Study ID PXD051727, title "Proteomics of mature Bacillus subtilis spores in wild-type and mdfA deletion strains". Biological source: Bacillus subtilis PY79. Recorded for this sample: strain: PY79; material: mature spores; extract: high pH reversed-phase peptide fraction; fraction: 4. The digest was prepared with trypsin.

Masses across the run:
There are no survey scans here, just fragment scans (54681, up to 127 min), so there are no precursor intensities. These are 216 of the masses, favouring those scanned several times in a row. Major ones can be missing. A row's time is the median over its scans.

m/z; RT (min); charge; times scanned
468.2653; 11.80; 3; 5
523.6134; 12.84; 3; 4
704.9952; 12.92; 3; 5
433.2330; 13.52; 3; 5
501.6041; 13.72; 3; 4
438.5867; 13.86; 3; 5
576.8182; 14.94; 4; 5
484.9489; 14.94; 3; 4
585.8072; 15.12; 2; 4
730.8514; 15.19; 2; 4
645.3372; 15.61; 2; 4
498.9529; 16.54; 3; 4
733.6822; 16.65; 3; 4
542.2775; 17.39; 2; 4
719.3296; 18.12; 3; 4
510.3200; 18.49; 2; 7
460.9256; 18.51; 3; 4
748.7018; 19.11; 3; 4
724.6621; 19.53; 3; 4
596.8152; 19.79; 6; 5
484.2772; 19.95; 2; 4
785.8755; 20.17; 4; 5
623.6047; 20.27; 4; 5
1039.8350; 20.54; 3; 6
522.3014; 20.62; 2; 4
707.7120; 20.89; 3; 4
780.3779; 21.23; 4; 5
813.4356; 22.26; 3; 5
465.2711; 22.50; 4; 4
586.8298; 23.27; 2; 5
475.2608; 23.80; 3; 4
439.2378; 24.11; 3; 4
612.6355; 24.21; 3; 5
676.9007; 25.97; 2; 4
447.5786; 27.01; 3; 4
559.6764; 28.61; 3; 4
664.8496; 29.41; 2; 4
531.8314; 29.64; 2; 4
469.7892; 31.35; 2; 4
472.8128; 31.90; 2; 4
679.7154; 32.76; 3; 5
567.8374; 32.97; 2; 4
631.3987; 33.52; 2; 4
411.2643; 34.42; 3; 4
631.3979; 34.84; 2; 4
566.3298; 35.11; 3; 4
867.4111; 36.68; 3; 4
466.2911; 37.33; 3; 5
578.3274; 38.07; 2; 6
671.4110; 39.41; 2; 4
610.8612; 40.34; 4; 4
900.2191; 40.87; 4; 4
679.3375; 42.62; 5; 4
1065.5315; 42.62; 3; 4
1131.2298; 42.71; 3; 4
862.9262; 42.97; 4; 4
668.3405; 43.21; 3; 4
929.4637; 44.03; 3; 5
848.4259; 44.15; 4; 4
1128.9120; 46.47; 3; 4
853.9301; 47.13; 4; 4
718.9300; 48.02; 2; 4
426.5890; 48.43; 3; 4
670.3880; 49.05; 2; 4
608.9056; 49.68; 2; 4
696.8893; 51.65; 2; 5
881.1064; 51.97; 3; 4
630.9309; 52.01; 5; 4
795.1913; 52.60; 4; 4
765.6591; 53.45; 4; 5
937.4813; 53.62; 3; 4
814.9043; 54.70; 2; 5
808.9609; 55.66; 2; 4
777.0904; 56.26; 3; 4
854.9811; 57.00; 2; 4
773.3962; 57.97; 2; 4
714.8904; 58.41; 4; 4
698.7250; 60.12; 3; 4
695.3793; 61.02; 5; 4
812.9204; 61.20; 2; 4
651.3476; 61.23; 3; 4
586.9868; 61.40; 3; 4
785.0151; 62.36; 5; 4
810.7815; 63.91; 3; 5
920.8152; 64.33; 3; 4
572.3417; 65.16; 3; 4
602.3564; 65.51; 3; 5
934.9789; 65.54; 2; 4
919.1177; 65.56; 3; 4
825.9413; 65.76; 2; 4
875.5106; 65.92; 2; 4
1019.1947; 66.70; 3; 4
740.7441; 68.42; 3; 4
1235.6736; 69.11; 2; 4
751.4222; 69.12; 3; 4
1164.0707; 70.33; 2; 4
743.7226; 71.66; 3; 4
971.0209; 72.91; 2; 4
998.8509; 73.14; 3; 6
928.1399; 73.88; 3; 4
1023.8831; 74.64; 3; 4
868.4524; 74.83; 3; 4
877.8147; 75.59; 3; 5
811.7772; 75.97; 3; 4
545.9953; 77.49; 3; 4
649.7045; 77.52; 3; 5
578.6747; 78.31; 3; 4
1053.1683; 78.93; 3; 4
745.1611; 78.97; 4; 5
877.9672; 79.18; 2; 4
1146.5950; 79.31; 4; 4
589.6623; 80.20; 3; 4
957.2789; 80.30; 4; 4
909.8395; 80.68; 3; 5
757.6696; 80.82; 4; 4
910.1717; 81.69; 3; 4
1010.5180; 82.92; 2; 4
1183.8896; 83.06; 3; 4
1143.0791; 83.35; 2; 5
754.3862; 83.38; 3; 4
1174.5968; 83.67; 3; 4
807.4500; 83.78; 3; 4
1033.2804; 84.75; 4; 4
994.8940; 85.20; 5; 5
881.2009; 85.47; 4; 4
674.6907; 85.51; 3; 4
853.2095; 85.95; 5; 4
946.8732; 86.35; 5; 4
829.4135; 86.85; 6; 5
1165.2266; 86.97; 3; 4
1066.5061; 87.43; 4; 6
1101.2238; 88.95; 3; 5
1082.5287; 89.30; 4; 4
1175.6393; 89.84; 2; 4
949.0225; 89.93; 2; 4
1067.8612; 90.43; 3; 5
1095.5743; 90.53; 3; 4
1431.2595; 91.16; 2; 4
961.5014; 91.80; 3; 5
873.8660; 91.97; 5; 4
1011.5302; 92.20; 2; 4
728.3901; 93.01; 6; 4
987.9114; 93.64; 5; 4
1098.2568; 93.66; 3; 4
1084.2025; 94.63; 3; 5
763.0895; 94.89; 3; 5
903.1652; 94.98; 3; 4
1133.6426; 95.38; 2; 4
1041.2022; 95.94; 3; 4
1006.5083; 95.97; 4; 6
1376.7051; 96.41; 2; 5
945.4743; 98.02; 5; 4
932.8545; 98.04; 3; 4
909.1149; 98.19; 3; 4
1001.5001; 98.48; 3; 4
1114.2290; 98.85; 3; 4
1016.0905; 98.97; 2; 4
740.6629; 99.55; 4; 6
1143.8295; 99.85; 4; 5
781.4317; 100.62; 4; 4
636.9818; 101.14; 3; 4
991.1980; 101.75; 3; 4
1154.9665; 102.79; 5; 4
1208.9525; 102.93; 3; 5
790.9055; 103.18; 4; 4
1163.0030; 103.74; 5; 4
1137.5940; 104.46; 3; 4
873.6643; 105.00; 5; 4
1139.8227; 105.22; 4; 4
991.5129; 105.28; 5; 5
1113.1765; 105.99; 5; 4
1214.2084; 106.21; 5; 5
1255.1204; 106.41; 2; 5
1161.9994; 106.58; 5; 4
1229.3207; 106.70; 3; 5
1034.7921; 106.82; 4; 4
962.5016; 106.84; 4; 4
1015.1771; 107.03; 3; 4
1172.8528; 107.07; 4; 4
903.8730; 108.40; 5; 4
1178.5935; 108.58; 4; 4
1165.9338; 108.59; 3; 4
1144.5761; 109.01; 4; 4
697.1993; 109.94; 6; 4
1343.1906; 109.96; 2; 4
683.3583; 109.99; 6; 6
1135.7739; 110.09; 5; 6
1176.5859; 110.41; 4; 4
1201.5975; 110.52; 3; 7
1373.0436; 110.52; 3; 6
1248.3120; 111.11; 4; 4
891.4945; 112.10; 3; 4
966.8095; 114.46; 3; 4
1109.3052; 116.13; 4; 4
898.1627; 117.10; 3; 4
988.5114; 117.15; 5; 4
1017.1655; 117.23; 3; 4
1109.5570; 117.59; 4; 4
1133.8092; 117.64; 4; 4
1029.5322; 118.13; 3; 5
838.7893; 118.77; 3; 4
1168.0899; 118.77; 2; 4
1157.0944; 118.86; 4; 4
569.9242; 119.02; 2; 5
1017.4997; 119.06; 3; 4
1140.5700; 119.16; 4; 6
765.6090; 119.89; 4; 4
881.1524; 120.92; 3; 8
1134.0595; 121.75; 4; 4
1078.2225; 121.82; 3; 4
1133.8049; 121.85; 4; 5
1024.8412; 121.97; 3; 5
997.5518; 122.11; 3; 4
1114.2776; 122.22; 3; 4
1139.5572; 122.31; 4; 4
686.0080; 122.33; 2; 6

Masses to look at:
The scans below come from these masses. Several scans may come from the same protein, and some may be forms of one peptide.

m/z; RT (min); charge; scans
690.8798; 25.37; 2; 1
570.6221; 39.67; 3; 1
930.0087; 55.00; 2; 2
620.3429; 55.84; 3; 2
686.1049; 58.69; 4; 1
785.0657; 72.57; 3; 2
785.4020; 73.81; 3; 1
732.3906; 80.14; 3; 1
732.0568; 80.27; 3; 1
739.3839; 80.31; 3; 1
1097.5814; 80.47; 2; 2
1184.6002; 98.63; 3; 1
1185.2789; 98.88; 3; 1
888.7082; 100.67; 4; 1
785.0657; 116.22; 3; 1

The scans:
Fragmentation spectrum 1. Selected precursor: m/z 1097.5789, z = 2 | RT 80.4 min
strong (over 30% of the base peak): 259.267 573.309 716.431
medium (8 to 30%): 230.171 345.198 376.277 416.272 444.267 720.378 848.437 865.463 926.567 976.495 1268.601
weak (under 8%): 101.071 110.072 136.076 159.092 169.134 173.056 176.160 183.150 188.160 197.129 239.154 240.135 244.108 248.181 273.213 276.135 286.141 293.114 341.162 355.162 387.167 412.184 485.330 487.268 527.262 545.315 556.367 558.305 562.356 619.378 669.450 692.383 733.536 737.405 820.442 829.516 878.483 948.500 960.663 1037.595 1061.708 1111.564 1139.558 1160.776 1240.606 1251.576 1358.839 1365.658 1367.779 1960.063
Peak identities:
376.277 → y1 +K[+229.1629]
562.356 → y2 +W
619.378 → y3 +G
716.431 → y4 +P
829.516 → y5 +I
926.567 → y6 +P
345.198 → b1 +[+229.1629]-D
444.267 → b2 +V
573.309 → b3 +E
720.378 → b4 +F
848.437 → b5 +Q
976.495 → b6 +Q
1139.558 → b7 +Y
1268.601 → b8 +E
1365.658 → b9 +P
1037.595 → y7-H2O
1251.576 → b8-NH3
416.272 → a2
545.315 → a3
692.383 → a4
820.442 → a5
948.500 → a6
1111.564 → a7
1240.606 → a8
244.108 → internal GW
276.135 → internal FQ
293.114 → internal YE
341.162 → internal PGW
101.071 → Q immonium
136.076 → Y immonium
159.092 → W immonium
230.171 → whole tag
Candidate: [+229.1629]-DVEFQQYEPIPGWK[+229.1629] (high, 99%)

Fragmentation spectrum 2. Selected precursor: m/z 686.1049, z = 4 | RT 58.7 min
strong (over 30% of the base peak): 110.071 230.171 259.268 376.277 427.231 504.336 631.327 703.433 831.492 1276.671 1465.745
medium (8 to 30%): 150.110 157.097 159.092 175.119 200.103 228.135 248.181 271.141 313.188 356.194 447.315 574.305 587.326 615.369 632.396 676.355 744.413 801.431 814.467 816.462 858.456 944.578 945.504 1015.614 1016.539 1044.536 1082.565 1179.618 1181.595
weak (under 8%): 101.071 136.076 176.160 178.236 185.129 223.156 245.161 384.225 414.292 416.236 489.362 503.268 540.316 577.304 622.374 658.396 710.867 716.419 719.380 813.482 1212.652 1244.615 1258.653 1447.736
Peak identities:
175.119 → y1 +R
658.396 → y5
816.462 → y7 +GT
945.504 → y8 +E
1082.565 → y9 +H
1179.618 → y10 +P
1276.671 → y11 +P
1447.736 → y13 +GN
416.236 → b2 +[+229.1629]-AD
503.268 → b3 +S
574.305 → b4 +A
631.327 → b5 +G
744.413 → b6 +I
801.431 → b7 +G
858.456 → b8 +G
1044.536 → b9 +W
1181.595 → b10 +H
676.355 → b12++ +IG
1465.745 → b13 +N
1258.653 → y11-H2O
716.419 → a6
1016.539 → a9
228.135 → internal GIG
101.071 → Q immonium
110.071 → H immonium
159.092 → W immonium
230.171 → whole tag
Candidate: [+229.1629]-ADSAGIGGWHIGNPPHEGTQEILR (high, 99%)

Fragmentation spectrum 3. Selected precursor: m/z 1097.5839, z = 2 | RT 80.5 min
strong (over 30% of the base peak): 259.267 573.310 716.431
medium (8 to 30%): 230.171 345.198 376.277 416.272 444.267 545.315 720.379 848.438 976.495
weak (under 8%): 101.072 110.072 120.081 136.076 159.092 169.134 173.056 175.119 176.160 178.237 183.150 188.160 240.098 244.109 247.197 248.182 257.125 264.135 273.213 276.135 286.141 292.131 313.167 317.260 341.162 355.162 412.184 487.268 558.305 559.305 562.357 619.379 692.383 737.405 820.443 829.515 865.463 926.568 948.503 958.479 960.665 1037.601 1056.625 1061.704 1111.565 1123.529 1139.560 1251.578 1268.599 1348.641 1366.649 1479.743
Same precursor as scan 1 and at about the same time. Recurring here: scan 1's b7, b8, y1, y2, y3, y4, y5 and y6.
Peak identities:
376.277 → y1 +K[+229.1629]
562.357 → y2 +W
619.379 → y3 +G
716.431 → y4 +P
829.515 → y5 +I
926.568 → y6 +P
345.198 → b1 +[+229.1629]-D
444.267 → b2 +V
573.310 → b3 +E
720.379 → b4 +F
848.438 → b5 +Q
976.495 → b6 +Q
1139.560 → b7 +Y
1268.599 → b8 +E
1037.601 → y7-H2O
958.479 → b6-H2O
1251.578 → b8-NH3
1348.641 → b9-NH3
416.272 → a2
545.315 → a3
692.383 → a4
820.443 → a5
948.503 → a6
1111.565 → a7
244.109 → internal GW
257.125 → internal QQ
264.135 → internal QY-CO
276.135 → internal FQ
292.131 → internal QY
341.162 → internal PGW
101.072 → Q immonium
120.081 → F immonium
136.076 → Y immonium
159.092 → W immonium
230.171 → whole tag
Candidate: [+229.1629]-DVEFQQYEPIPGWK[+229.1629] (high, 99%)

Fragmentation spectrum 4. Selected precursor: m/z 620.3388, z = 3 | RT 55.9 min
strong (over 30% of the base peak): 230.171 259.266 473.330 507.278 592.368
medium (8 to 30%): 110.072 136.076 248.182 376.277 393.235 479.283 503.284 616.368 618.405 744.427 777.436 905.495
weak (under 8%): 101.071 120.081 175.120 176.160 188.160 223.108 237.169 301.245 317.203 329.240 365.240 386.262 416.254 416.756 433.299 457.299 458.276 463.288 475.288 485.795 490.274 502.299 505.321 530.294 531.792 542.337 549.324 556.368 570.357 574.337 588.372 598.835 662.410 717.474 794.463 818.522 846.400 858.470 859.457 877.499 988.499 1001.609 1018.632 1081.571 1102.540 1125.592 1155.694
Peak identities:
376.277 → y1 +K[+229.1629]
473.330 → y2 +P
237.169 → y2++
317.203 → b1 +[+229.1629]-S
503.284 → b2 +W
616.368 → b3 +L
744.427 → b4 +Q
859.457 → b5 +N[+0.9840]
988.499 → b6 +E
1102.540 → b7 +N
475.288 → a2
588.372 → a3
101.071 → Q immonium
230.171 → whole tag
Candidate: [+229.1629]-SWLQN[+0.9840]ENANVPK[+229.1629] (fairly high, 90%) or [+229.1629]-SWLQNEN[+0.9840]ANVPK[+229.1629] (very low, 5%)
Too few site-determining ions to place the modification firmly.

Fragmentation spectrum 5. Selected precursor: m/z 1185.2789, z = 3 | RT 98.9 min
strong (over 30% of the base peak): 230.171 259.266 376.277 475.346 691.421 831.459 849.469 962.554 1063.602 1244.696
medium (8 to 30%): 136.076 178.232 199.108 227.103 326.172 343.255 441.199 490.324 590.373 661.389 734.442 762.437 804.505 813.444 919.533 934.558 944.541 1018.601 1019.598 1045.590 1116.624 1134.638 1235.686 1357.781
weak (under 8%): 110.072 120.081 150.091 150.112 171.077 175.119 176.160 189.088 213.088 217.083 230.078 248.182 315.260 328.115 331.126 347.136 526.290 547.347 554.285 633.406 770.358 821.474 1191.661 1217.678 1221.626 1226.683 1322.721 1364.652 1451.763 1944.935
Peak identities:
376.277 → y1 +K[+229.1629]
475.346 → y2 +V
590.373 → y3 +D
691.421 → y4 +T
804.505 → y5 +L
919.533 → y6 +D
1018.601 → y7 +V
1244.696 → y9 +PE
1357.781 → y10 +I
343.255 → b1 +[+229.1629]-L
490.324 → b2 +F
547.347 → b3 +G
661.389 → b4 +N
762.437 → b5 +T
849.469 → b6 +S
962.554 → b7 +I
1063.602 → b8 +T
1134.638 → b9 +A
1235.686 → b10 +T
1322.721 → b11 +S
1451.763 → b12 +E
1944.935 → b16
1226.683 → y9-H2O
831.459 → b6-H2O
944.541 → b7-H2O
1045.590 → b8-H2O
1116.624 → b9-H2O
1217.678 → b10-H2O
315.260 → a1
734.442 → a5
821.474 → a6
934.558 → a7
171.077 → internal TS-H2O
189.088 → internal TS
199.108 → internal PE-CO
217.083 → internal SE
227.103 → internal PE
230.078 → internal DN
326.172 → internal PEV
331.126 → internal TDN
441.199 → internal PEVD
554.285 → internal PEVDL
120.081 → F immonium
136.076 → Y immonium
230.171 → whole tag
1019.598 → y7 isotope
Candidate: [+229.1629]-LFGNTSITATSETDNYSYIPEVDLTDVK[+229.1629] via the M+2 peak (high, 98%)

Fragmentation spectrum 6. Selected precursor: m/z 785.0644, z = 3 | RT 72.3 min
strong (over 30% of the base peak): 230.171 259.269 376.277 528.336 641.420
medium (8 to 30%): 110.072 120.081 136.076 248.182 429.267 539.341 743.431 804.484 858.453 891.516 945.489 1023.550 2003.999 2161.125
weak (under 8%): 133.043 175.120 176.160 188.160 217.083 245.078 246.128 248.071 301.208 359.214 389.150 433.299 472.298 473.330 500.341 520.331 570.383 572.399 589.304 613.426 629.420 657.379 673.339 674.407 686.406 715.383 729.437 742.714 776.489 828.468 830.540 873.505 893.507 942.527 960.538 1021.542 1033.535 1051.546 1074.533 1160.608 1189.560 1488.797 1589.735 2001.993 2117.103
Peak identities:
376.277 → y1 +K[+229.1629]
539.341 → y2 +Y
686.406 → y3 +F
743.431 → y4 +G
858.453 → y5 +N[+0.9840]
945.489 → y6 +S
1074.533 → y7 +E
1189.560 → y8 +D
301.208 → b1 +[+229.1629]-A
429.267 → b2 +Q
528.336 → b3 +V
641.420 → b4 +L
804.484 → b5 +Y
891.516 → b6 +S
1051.546 → b7 +C[+57.0215]
873.505 → b6-H2O
1033.535 → b7-H2O
500.341 → a3
613.426 → a4
776.489 → a5
1023.550 → a7
217.083 → internal ES
245.078 → internal DE
248.071 → internal SC[+57.0215]
389.150 → internal C[+57.0215]ID
120.081 → F immonium
133.043 → C(cam) immonium
136.076 → Y immonium
230.171 → whole tag
Candidate: [+229.1629]-AQVLYSC[+57.0215]IDESN[+0.9840]GFYK[+229.1629] (high, 99%)

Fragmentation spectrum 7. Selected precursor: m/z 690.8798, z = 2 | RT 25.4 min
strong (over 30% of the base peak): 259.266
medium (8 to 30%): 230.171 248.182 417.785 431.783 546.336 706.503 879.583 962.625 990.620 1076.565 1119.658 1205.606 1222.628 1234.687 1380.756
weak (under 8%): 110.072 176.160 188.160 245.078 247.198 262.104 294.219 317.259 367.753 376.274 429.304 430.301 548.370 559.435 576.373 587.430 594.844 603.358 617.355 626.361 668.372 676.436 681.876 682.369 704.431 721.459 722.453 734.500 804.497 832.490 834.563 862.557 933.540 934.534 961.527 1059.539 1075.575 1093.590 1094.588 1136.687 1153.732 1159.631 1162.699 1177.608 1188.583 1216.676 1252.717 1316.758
Peak identities:
262.104 → y2 +NE
587.430 → b1 +[+229.1629]-K[+229.1629]
734.500 → b2 +F
862.557 → b3 +Q
990.620 → b4 +Q
1119.658 → b5 +E
617.355 → b6++ +N
245.078 → y2-NH3
1216.676 → b6-NH3
559.435 → a1
706.503 → a2
834.563 → a3
962.625 → a4
681.876 → precursor-H2O++
682.369 → precursor-NH3++
1380.756 → precursor
230.171 → whole tag
Candidate: [+229.1629]-K[+229.1629]FQQENE (high, 99%)

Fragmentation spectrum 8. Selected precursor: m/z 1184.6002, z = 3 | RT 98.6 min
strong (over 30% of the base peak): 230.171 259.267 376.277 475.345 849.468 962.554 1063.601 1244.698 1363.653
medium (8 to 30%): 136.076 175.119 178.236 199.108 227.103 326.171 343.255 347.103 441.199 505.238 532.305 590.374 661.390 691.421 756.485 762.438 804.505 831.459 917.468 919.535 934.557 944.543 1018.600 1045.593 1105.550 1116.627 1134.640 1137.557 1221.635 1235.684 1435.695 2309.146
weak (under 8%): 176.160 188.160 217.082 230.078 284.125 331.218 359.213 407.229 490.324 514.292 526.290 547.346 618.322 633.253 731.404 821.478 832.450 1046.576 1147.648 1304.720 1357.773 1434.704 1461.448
Peak identities:
376.277 → y1 +K[+229.1629]
475.345 → y2 +V
590.374 → y3 +D
691.421 → y4 +T
804.505 → y5 +L
919.535 → y6 +D
1018.600 → y7 +V
1147.648 → y8 +E
1244.698 → y9 +P
1357.773 → y10 +I
343.255 → b1 +[+229.1629]-L
490.324 → b2 +F
547.346 → b3 +G
661.390 → b4 +N
762.438 → b5 +T
849.468 → b6 +S
962.554 → b7 +I
1063.601 → b8 +T
1134.640 → b9 +A
1235.684 → b10 +T
831.459 → b6-H2O
832.450 → b6-NH3
944.543 → b7-H2O
1045.593 → b8-H2O
1046.576 → b8-NH3
1116.627 → b9-H2O
1304.720 → b11-H2O
821.478 → a6
934.557 → a7
199.108 → internal PE-CO
217.082 → internal SE
227.103 → internal PE
230.078 → internal DN
326.171 → internal PEV
441.199 → internal PEVD
136.076 → Y immonium
230.171 → whole tag
Candidate: [+229.1629]-LFGNTSITATSETDNYSYIPEVDLTDVK[+229.1629] (fairly high, 90%)

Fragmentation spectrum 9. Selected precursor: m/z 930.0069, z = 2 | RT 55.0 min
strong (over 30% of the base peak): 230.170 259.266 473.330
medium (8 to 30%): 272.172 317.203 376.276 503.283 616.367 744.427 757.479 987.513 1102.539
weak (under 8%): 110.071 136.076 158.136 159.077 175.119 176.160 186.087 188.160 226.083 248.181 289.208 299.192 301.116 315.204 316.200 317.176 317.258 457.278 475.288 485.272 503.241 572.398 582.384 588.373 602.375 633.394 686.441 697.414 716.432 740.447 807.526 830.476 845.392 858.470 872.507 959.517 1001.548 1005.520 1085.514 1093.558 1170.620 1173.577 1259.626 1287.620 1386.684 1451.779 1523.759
Same neutral mass as scan 4, at another charge. A modification may sit on another residue here, which would move the fragments between the two sites. Shared peaks include that scan's b1, b2, b3, b4, b7, y1 and y2.
Peak identities:
376.276 → y1 +K[+229.1629]
473.330 → y2 +P
572.398 → y3 +V
686.441 → y4 +N
757.479 → y5 +A
872.507 → y6 +N[+0.9840]
1001.548 → y7 +E
317.203 → b1 +[+229.1629]-S
503.283 → b2 +W
616.367 → b3 +L
744.427 → b4 +Q
858.470 → b5 +N
987.513 → b6 +E
1102.539 → b7 +N[+0.9840]
1173.577 → b8 +A
1287.620 → b9 +N
1386.684 → b10 +V
740.447 → y5-NH3
485.272 → b2-H2O
1085.514 → b7-NH3
289.208 → a1
475.288 → a2
588.373 → a3
716.432 → a4
830.476 → a5
959.517 → a6
1259.626 → a9
186.087 → internal AN
301.116 → internal N[+0.9840]AN
230.170 → whole tag
Candidate: [+229.1629]-SWLQNEN[+0.9840]ANVPK[+229.1629] (high, 99%)

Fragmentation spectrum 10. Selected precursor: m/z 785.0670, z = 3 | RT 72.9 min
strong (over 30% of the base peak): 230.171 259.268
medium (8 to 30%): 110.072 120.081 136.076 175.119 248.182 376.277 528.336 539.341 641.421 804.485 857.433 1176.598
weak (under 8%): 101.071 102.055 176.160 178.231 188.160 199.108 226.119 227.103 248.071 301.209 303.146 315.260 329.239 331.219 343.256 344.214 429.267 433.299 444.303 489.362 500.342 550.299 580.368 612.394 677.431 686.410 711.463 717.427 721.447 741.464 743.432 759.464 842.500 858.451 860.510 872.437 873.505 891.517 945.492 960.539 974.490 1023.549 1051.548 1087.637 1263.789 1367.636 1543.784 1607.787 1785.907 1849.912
The same precursor as scan 6. The peaks in common include that scan's b6, b7, y1, y2, y3, y4, y5 and y6.
Peak identities:
376.277 → y1 +K[+229.1629]
539.341 → y2 +Y
686.410 → y3 +F
743.432 → y4 +G
858.451 → y5 +N[+0.9840]
945.492 → y6 +S
301.209 → b1 +[+229.1629]-A
429.267 → b2 +Q
528.336 → b3 +V
641.421 → b4 +L
804.485 → b5 +Y
891.517 → b6 +S
1051.548 → b7 +C[+57.0215]
873.505 → b6-H2O
500.342 → a3
1023.549 → a7
101.071 → Q immonium
102.055 → E immonium
120.081 → F immonium
136.076 → Y immonium
230.171 → whole tag
Candidate: [+229.1629]-AQVLYSC[+57.0215]IDESN[+0.9840]GFYK[+229.1629] (fairly high, 90%)

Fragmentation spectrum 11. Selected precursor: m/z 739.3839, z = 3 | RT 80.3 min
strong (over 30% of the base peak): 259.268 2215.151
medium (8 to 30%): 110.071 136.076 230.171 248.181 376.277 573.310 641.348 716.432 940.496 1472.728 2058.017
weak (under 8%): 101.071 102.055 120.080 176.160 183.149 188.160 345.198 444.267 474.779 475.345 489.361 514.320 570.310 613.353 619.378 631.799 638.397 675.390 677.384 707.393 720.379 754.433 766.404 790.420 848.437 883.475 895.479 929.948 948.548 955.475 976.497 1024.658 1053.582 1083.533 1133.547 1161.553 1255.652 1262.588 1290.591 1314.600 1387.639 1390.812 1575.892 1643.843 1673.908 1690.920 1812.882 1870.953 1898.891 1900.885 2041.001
Relative to scan 3, this peptide measures about 21.98 Da heavier. The peaks in common include that scan's b2, b3, b4, b5, b6, y1, y3 and y4. Shifted by that mass: scan 3's b8 to 1290.591.
Peak identities:
376.277 → y1 +K[+229.1629]
619.378 → y3 +GW
716.432 → y4 +P
1643.843 → y11
345.198 → b1 +[+229.1629]-D
444.267 → b2 +V
573.310 → b3 +E
720.379 → b4 +F
848.437 → b5 +Q
976.497 → b6 +Q
1290.591 → b8 +YE[+21.9819]
1387.639 → b9 +P
1262.588 → a8
101.071 → Q immonium
102.055 → E immonium
120.080 → F immonium
136.076 → Y immonium
230.171 → whole tag
Candidate: [+229.1629]-DVEFQQYEPIPGWK[+229.1629], carrying a sodium ion in place of a proton (+21.982 Da) at an undetermined site (fairly high, 90%)

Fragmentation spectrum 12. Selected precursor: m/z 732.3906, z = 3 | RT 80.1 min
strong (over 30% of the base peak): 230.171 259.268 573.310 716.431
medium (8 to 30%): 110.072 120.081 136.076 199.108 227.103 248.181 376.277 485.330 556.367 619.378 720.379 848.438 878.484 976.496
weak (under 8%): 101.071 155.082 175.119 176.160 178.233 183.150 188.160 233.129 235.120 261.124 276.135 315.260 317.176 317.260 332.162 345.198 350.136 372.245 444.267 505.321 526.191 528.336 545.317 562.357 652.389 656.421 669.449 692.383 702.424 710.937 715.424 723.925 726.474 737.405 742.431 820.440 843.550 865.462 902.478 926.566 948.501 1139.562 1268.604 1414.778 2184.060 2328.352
Peak identities:
376.277 → y1 +K[+229.1629]
562.357 → y2 +W
619.378 → y3 +G
716.431 → y4 +P
926.566 → y6 +PI
345.198 → b1 +[+229.1629]-D
444.267 → b2 +V
573.310 → b3 +E
720.379 → b4 +F
848.438 → b5 +Q
976.496 → b6 +Q
1139.562 → b7 +Y
1268.604 → b8 +E
545.317 → a3
692.383 → a4
820.440 → a5
948.501 → a6
155.082 → internal PG
199.108 → internal EP-CO
227.103 → internal EP
276.135 → internal FQ
101.071 → Q immonium
120.081 → F immonium
136.076 → Y immonium
230.171 → whole tag
Candidate: [+229.1629]-DVEFQQYEPIPGWK[+229.1629] via the M+1 peak (high, 99%)

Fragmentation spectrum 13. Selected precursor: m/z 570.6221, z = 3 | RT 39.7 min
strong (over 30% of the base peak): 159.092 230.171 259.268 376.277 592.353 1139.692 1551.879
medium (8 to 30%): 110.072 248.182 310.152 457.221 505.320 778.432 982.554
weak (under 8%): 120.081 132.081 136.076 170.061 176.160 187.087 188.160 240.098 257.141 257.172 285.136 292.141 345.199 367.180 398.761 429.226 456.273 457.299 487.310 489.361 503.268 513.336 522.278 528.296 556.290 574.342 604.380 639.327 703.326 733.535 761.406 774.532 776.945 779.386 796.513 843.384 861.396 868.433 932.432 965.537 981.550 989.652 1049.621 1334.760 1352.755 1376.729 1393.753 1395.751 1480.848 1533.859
Peak identities:
376.277 → y1 +K[+229.1629]
505.320 → y2 +E
592.353 → y3 +S
778.432 → y4 +W
310.152 → b3 +TAH
457.221 → b4 +F
556.290 → b5 +V
703.326 → b6 +M[+15.9949]
861.396 → b8 +TG
932.432 → b9 +A
487.310 → y2-H2O
574.342 → y3-H2O
761.406 → y4-NH3
292.141 → b3-H2O
639.327 → b6-CH4SO
843.384 → b8-H2O
868.433 → b9-CH4SO
429.226 → a4
528.296 → a5
110.072 → H immonium
120.081 → F immonium
159.092 → W immonium
230.171 → whole tag
Candidate: TAHFVM[+15.9949]TGAWSEK[+229.1629] (high, 99%)

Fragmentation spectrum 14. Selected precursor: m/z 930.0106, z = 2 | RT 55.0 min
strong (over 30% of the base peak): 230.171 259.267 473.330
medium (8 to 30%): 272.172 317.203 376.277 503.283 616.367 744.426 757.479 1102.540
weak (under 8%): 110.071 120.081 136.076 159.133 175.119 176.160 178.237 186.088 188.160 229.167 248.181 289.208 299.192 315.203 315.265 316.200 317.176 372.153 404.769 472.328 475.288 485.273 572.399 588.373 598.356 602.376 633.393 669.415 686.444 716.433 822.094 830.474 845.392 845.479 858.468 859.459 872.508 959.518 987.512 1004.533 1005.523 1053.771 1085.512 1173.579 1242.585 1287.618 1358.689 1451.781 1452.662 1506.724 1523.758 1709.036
Same precursor as scan 9 and at about the same time. Recurring here: scan 9's b8, b9, y1, y2, y3, y4, y5 and y6.
Peak identities:
376.277 → y1 +K[+229.1629]
473.330 → y2 +P
572.399 → y3 +V
686.444 → y4 +N
757.479 → y5 +A
872.508 → y6 +N[+0.9840]
317.203 → b1 +[+229.1629]-S
503.283 → b2 +W
616.367 → b3 +L
744.426 → b4 +Q
858.468 → b5 +N
987.512 → b6 +E
1102.540 → b7 +N[+0.9840]
1173.579 → b8 +A
1287.618 → b9 +N
669.415 → y4-NH3
485.273 → b2-H2O
598.356 → b3-H2O
1085.512 → b7-NH3
289.208 → a1
475.288 → a2
588.373 → a3
716.433 → a4
830.474 → a5
959.518 → a6
186.088 → internal AN
372.153 → internal QNE
230.171 → whole tag
Candidate: [+229.1629]-SWLQNEN[+0.9840]ANVPK[+229.1629] (high, 99%)

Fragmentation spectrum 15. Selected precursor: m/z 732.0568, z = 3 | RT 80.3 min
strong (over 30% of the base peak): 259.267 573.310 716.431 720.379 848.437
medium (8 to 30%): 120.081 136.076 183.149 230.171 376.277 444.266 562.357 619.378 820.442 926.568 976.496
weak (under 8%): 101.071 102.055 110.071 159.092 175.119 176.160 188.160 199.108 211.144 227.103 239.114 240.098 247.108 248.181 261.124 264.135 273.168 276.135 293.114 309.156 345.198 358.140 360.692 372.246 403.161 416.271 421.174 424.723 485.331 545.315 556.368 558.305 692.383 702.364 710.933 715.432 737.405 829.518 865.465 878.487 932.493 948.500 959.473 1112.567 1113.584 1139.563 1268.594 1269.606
The same neutral mass as scan 3, in a different charge state and at about the same time. Recurring here: that scan's b7, b8, y1, y2, y3, y4, y5 and y6.
Peak identities:
376.277 → y1 +K[+229.1629]
562.357 → y2 +W
619.378 → y3 +G
716.431 → y4 +P
829.518 → y5 +I
926.568 → y6 +P
345.198 → b1 +[+229.1629]-D
444.266 → b2 +V
573.310 → b3 +E
720.379 → b4 +F
848.437 → b5 +Q
976.496 → b6 +Q
1139.563 → b7 +Y
1268.594 → b8 +E
273.168 → y2-NH3++
702.364 → b4-H2O
959.473 → b6-NH3
416.271 → a2
545.315 → a3
692.383 → a4
820.442 → a5
948.500 → a6
183.149 → internal PI-CO
199.108 → internal EP-CO
211.144 → internal PI
227.103 → internal EP
276.135 → internal FQ
293.114 → internal YE
403.161 → internal QYE-H2O
421.174 → internal QYE
101.071 → Q immonium
102.055 → E immonium
120.081 → F immonium
136.076 → Y immonium
159.092 → W immonium
230.171 → whole tag
1269.606 → b8 isotope
Candidate: [+229.1629]-DVEFQQYEPIPGWK[+229.1629] (high, 99%)

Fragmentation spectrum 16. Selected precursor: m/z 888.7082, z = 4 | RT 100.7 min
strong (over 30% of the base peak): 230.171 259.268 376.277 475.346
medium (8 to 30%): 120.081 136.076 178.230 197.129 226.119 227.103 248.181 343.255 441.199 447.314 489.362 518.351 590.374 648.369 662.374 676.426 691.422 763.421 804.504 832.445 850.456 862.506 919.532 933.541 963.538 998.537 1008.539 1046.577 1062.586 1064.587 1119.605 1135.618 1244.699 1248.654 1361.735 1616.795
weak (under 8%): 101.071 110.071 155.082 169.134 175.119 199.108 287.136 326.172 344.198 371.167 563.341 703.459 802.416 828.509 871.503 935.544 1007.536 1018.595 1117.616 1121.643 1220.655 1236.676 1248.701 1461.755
Same neutral mass as scan 8, at another charge, but 2 min later. Recurring here: that scan's y1, y2, y3, y4, y5, y6, y7 and y9.
Peak identities:
376.277 → y1 +K[+229.1629]
475.346 → y2 +V
590.374 → y3 +D
691.422 → y4 +T
804.504 → y5 +L
919.532 → y6 +D
1018.595 → y7 +V
1244.699 → y9 +PE
343.255 → b1 +[+229.1629]-L
832.445 → b6-NH3
1046.577 → b8-NH3
1117.616 → b9-NH3
326.172 → internal PEV
441.199 → internal PEVD
120.081 → F immonium
136.076 → Y immonium
230.171 → whole tag
Candidate: [+229.1629]-LFGNTSITATSETDNYSYIPEVDLTDVK[+229.1629] (fairly high, 90%)

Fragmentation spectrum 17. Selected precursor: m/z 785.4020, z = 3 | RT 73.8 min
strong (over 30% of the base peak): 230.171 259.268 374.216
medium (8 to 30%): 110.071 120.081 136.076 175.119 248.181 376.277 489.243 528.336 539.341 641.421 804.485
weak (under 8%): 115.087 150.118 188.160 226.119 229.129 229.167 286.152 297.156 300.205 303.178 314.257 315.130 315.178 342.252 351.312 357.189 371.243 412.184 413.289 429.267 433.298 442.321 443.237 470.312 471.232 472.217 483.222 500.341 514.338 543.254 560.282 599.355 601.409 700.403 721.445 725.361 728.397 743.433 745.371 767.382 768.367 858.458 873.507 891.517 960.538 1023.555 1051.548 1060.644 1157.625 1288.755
Peak identities:
376.277 → y1 +K[+229.1629]
539.341 → y2 +Y
743.433 → y4 +GF
858.458 → y5 +N[+0.9840]
429.267 → b2 +[+229.1629]-AQ
528.336 → b3 +V
641.421 → b4 +L
804.485 → b5 +Y
891.517 → b6 +S
1051.548 → b7 +C[+57.0215]
873.507 → b6-H2O
500.341 → a3
1023.555 → a7
120.081 → F immonium
136.076 → Y immonium
230.171 → whole tag
Candidate: [+229.1629]-AQVLYSC[+57.0215]IDESN[+0.9840]GFYK[+229.1629] via the M+1 peak (fairly high, 85%) or other (very low, 15%)

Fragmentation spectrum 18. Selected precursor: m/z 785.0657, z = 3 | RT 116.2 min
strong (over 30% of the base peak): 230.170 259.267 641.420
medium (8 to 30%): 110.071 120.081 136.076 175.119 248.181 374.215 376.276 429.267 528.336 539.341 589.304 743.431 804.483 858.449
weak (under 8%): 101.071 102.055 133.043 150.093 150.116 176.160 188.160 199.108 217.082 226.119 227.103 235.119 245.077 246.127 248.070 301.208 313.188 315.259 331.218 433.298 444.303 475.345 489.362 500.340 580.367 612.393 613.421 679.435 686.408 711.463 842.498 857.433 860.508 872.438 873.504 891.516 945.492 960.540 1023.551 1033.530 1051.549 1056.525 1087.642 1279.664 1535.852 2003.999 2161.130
The same precursor as scan 10, but 43 min later. Recurring here: scan 10's b5, b6, b7, y1, y2, y3, y4 and y6.
Peak identities:
376.276 → y1 +K[+229.1629]
539.341 → y2 +Y
686.408 → y3 +F
743.431 → y4 +G
945.492 → y6 +SN[+0.9840]
301.208 → b1 +[+229.1629]-A
429.267 → b2 +Q
528.336 → b3 +V
641.420 → b4 +L
804.483 → b5 +Y
891.516 → b6 +S
1051.549 → b7 +C[+57.0215]
1279.664 → b9 +ID
1056.525 → y7-H2O
873.504 → b6-H2O
1033.530 → b7-H2O
500.340 → a3
613.421 → a4
1023.551 → a7
217.082 → internal ES
245.077 → internal DE
248.070 → internal SC[+57.0215]
101.071 → Q immonium
102.055 → E immonium
120.081 → F immonium
133.043 → C(cam) immonium
136.076 → Y immonium
230.170 → whole tag
Candidate: [+229.1629]-AQVLYSC[+57.0215]IDESN[+0.9840]GFYK[+229.1629] (high, 99%)

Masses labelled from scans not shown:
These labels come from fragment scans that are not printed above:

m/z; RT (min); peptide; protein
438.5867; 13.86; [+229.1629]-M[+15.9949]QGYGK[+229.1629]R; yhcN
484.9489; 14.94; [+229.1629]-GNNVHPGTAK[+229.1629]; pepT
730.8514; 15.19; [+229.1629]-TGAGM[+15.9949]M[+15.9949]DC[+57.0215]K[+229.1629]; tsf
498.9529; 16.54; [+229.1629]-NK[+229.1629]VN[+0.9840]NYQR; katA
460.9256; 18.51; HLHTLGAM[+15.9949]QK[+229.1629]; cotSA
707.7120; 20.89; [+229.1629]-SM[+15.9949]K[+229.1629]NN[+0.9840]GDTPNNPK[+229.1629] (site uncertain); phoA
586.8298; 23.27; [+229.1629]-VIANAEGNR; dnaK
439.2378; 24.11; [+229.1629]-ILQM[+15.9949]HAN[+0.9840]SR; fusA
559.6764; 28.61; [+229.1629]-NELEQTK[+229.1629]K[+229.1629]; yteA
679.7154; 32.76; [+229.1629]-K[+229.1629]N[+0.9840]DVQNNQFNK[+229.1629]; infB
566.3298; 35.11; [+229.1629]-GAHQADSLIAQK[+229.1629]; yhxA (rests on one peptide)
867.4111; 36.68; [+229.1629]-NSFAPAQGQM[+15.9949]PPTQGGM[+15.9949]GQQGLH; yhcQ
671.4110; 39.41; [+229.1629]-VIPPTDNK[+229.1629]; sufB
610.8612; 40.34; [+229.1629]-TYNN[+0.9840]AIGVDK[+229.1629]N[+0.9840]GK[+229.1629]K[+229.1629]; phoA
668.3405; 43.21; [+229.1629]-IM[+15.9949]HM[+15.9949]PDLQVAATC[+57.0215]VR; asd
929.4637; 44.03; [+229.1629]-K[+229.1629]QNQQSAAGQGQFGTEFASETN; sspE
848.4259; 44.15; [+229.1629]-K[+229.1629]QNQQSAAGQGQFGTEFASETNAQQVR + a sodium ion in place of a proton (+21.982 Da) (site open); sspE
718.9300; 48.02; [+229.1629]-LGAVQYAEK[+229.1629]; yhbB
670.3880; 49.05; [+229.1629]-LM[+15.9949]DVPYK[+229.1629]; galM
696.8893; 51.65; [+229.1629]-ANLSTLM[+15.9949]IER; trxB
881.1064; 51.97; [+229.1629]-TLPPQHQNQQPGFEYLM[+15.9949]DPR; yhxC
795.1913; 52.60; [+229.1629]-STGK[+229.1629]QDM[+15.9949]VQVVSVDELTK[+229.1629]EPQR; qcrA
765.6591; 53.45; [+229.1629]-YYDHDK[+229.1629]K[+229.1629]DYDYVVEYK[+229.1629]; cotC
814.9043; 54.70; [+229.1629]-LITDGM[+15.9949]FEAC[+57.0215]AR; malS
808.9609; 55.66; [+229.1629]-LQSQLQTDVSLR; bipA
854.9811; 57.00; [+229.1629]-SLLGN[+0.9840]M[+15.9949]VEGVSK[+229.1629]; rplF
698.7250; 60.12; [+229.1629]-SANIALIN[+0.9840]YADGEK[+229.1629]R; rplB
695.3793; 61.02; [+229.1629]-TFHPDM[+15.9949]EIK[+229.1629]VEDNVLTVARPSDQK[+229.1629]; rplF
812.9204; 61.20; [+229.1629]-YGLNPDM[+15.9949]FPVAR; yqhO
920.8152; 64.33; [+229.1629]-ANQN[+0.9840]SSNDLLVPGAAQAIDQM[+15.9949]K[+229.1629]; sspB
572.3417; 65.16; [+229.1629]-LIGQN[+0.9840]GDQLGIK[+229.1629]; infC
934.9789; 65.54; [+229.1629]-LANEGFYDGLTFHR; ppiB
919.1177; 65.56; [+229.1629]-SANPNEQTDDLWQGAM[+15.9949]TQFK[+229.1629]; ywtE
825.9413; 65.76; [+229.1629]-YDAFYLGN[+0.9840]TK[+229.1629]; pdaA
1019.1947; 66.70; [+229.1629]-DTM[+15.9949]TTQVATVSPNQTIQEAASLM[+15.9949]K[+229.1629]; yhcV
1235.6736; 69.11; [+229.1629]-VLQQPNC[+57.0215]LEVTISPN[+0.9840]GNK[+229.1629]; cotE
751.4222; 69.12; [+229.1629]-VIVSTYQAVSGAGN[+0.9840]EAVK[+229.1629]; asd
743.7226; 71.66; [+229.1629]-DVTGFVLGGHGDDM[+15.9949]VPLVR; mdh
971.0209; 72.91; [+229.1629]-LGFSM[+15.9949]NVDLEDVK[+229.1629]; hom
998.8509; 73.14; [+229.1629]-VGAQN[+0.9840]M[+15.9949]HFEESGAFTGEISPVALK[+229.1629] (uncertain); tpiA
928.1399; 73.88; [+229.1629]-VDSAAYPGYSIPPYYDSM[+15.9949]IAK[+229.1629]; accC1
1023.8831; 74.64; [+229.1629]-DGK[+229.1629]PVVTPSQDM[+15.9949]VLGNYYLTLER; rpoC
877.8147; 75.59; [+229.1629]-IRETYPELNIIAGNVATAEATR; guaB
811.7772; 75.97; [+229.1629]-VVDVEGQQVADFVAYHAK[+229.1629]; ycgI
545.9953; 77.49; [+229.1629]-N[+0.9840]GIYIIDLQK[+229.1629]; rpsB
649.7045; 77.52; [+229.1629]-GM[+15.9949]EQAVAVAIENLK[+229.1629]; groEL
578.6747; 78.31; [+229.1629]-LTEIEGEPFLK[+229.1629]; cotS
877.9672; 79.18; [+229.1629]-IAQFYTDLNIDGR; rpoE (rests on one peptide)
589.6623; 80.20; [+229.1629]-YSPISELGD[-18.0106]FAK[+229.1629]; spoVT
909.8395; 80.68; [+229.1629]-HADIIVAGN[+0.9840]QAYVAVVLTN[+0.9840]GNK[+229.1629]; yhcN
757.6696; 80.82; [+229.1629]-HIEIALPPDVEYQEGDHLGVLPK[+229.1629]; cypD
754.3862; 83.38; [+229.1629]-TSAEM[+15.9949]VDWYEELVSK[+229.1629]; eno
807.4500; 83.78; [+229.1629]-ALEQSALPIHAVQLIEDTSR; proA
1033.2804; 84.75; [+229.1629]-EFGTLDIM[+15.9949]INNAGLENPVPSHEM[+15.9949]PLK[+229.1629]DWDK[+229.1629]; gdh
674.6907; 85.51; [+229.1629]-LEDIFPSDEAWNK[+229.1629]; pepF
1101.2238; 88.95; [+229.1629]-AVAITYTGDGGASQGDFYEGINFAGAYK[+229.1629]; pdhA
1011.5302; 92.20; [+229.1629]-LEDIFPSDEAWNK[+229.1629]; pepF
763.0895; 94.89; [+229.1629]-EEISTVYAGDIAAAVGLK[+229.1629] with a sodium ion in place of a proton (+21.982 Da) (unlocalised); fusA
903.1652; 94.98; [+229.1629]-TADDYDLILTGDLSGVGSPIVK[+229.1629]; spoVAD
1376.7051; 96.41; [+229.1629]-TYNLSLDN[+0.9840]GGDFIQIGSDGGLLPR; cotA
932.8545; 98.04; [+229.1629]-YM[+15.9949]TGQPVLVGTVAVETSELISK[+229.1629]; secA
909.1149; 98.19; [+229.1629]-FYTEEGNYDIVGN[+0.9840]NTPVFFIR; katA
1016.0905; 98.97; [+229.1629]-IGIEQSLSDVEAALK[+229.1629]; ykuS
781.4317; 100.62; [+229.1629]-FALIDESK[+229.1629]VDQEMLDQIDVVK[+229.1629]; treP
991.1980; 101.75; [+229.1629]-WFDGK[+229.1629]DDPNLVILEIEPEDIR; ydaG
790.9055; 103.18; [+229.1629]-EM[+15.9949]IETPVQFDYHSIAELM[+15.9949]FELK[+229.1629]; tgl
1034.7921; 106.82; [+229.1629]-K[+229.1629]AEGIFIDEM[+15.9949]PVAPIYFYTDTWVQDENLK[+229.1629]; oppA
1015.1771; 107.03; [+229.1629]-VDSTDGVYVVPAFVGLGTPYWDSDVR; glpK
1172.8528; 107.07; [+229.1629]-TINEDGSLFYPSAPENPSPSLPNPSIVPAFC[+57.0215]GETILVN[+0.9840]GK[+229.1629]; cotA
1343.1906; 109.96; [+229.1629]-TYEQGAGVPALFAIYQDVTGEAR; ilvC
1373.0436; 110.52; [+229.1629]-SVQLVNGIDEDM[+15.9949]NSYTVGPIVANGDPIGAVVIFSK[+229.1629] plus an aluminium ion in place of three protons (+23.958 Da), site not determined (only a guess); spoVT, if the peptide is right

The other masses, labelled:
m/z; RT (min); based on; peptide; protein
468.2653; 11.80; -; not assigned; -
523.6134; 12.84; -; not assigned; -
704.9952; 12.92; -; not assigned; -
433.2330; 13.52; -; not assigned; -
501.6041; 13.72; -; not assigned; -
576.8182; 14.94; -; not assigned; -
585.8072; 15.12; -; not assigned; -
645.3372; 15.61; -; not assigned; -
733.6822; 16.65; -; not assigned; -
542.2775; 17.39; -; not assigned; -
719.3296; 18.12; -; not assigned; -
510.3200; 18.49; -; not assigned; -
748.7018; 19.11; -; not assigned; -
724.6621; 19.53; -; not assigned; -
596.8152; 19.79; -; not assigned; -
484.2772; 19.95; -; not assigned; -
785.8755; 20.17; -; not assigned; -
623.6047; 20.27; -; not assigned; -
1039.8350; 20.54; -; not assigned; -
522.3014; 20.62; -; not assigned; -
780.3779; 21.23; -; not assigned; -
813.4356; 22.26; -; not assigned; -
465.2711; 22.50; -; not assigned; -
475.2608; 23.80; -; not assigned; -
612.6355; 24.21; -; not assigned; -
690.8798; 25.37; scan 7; [+229.1629]-K[+229.1629]FQQENE; serC
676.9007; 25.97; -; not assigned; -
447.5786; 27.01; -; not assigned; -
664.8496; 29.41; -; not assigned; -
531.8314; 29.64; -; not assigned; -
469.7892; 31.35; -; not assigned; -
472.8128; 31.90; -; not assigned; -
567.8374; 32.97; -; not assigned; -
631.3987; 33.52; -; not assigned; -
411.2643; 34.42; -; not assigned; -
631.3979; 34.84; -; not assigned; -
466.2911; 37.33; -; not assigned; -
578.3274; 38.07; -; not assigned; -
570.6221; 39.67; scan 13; TAHFVM[+15.9949]TGAWSEK[+229.1629]; serC
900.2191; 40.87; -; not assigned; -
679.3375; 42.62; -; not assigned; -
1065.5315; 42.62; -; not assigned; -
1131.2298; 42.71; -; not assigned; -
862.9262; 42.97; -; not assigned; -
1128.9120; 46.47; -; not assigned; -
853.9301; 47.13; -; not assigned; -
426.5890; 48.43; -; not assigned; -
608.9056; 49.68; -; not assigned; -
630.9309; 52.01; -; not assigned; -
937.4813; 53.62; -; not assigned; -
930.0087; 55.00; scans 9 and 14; [+229.1629]-SWLQNEN[+0.9840]ANVPK[+229.1629]; serC
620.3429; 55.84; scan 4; [+229.1629]-SWLQN[+0.9840]ENANVPK[+229.1629] (site uncertain); serC
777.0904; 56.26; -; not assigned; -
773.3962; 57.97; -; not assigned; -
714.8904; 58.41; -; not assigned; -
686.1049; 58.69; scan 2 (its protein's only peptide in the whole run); [+229.1629]-ADSAGIGGWHIGNPPHEGTQEILR; yfkJ (rests on one peptide)
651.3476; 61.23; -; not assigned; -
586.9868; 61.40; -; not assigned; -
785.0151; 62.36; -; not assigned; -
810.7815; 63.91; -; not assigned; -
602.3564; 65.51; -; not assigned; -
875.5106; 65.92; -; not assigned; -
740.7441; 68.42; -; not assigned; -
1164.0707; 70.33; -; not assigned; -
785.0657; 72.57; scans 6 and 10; [+229.1629]-AQVLYSC[+57.0215]IDESN[+0.9840]GFYK[+229.1629]; serC
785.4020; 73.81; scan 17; [+229.1629]-AQVLYSC[+57.0215]IDESN[+0.9840]GFYK[+229.1629] via the M+1 peak; serC
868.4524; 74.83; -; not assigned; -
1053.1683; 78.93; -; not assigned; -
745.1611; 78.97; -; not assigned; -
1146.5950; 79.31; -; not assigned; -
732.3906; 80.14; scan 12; [+229.1629]-DVEFQQYEPIPGWK[+229.1629] via the M+1 peak; cutI
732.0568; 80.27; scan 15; [+229.1629]-DVEFQQYEPIPGWK[+229.1629]; cutI
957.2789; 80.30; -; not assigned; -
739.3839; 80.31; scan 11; [+229.1629]-DVEFQQYEPIPGWK[+229.1629] and a sodium ion in place of a proton (+21.982 Da), position not fixed by the fragments; cutI
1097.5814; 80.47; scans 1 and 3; [+229.1629]-DVEFQQYEPIPGWK[+229.1629]; cutI
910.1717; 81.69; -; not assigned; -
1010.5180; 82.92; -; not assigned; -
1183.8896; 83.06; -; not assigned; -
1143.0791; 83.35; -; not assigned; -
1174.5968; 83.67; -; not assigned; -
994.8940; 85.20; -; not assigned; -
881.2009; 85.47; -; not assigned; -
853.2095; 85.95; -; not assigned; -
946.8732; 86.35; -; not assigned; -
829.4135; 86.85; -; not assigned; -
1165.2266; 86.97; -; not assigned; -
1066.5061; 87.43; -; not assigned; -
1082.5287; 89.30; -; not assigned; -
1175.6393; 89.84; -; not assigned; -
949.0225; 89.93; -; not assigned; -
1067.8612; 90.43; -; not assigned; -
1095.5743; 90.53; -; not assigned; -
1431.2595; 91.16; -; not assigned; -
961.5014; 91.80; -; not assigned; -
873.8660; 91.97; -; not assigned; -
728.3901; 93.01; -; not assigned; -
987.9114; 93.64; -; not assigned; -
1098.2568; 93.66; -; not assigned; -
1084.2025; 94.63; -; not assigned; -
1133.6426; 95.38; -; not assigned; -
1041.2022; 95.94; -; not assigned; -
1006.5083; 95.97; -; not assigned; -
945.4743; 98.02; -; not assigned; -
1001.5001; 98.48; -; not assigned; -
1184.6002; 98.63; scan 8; [+229.1629]-LFGNTSITATSETDNYSYIPEVDLTDVK[+229.1629]; serC
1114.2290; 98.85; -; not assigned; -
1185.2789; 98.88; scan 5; [+229.1629]-LFGNTSITATSETDNYSYIPEVDLTDVK[+229.1629] via the M+2 peak; serC
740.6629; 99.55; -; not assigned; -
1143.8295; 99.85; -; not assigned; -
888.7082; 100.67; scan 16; [+229.1629]-LFGNTSITATSETDNYSYIPEVDLTDVK[+229.1629]; serC
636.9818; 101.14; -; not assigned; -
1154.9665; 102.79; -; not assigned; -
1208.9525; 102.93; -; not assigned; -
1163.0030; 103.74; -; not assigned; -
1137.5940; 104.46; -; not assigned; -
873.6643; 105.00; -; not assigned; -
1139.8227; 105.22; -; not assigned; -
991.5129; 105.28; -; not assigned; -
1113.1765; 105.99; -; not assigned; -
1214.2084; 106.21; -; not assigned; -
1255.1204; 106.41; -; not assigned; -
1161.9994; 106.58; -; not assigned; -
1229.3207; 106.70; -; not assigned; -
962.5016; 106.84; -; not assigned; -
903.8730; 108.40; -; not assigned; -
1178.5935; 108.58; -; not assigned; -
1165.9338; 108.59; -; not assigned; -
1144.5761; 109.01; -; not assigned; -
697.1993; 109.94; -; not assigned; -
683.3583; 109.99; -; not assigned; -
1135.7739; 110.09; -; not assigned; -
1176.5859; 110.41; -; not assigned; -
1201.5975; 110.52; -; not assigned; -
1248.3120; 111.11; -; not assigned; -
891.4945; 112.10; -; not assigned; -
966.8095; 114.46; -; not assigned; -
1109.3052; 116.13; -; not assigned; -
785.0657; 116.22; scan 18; [+229.1629]-AQVLYSC[+57.0215]IDESN[+0.9840]GFYK[+229.1629]; serC
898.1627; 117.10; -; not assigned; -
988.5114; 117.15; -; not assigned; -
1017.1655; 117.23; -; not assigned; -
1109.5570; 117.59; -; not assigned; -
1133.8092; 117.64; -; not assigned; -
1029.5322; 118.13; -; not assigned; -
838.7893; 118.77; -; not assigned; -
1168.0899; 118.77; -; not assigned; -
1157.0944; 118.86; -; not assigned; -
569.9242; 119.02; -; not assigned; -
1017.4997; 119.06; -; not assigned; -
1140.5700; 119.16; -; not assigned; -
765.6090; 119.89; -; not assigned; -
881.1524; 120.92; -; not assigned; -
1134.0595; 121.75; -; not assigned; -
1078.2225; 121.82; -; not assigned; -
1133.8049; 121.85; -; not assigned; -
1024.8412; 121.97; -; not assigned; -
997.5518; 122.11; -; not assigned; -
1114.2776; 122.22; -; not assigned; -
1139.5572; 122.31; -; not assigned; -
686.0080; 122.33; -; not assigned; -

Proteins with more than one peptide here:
- Scans 4, 5, 6, 7, 8, 9, 10, 13, 14, 16, 17 and 18: 5 peptides of Phosphoserine aminotransferase (serC, P80862). These scans cover residues 93-105, 112-139, 209-220, 269-284 and 353-359 of its 359 residues.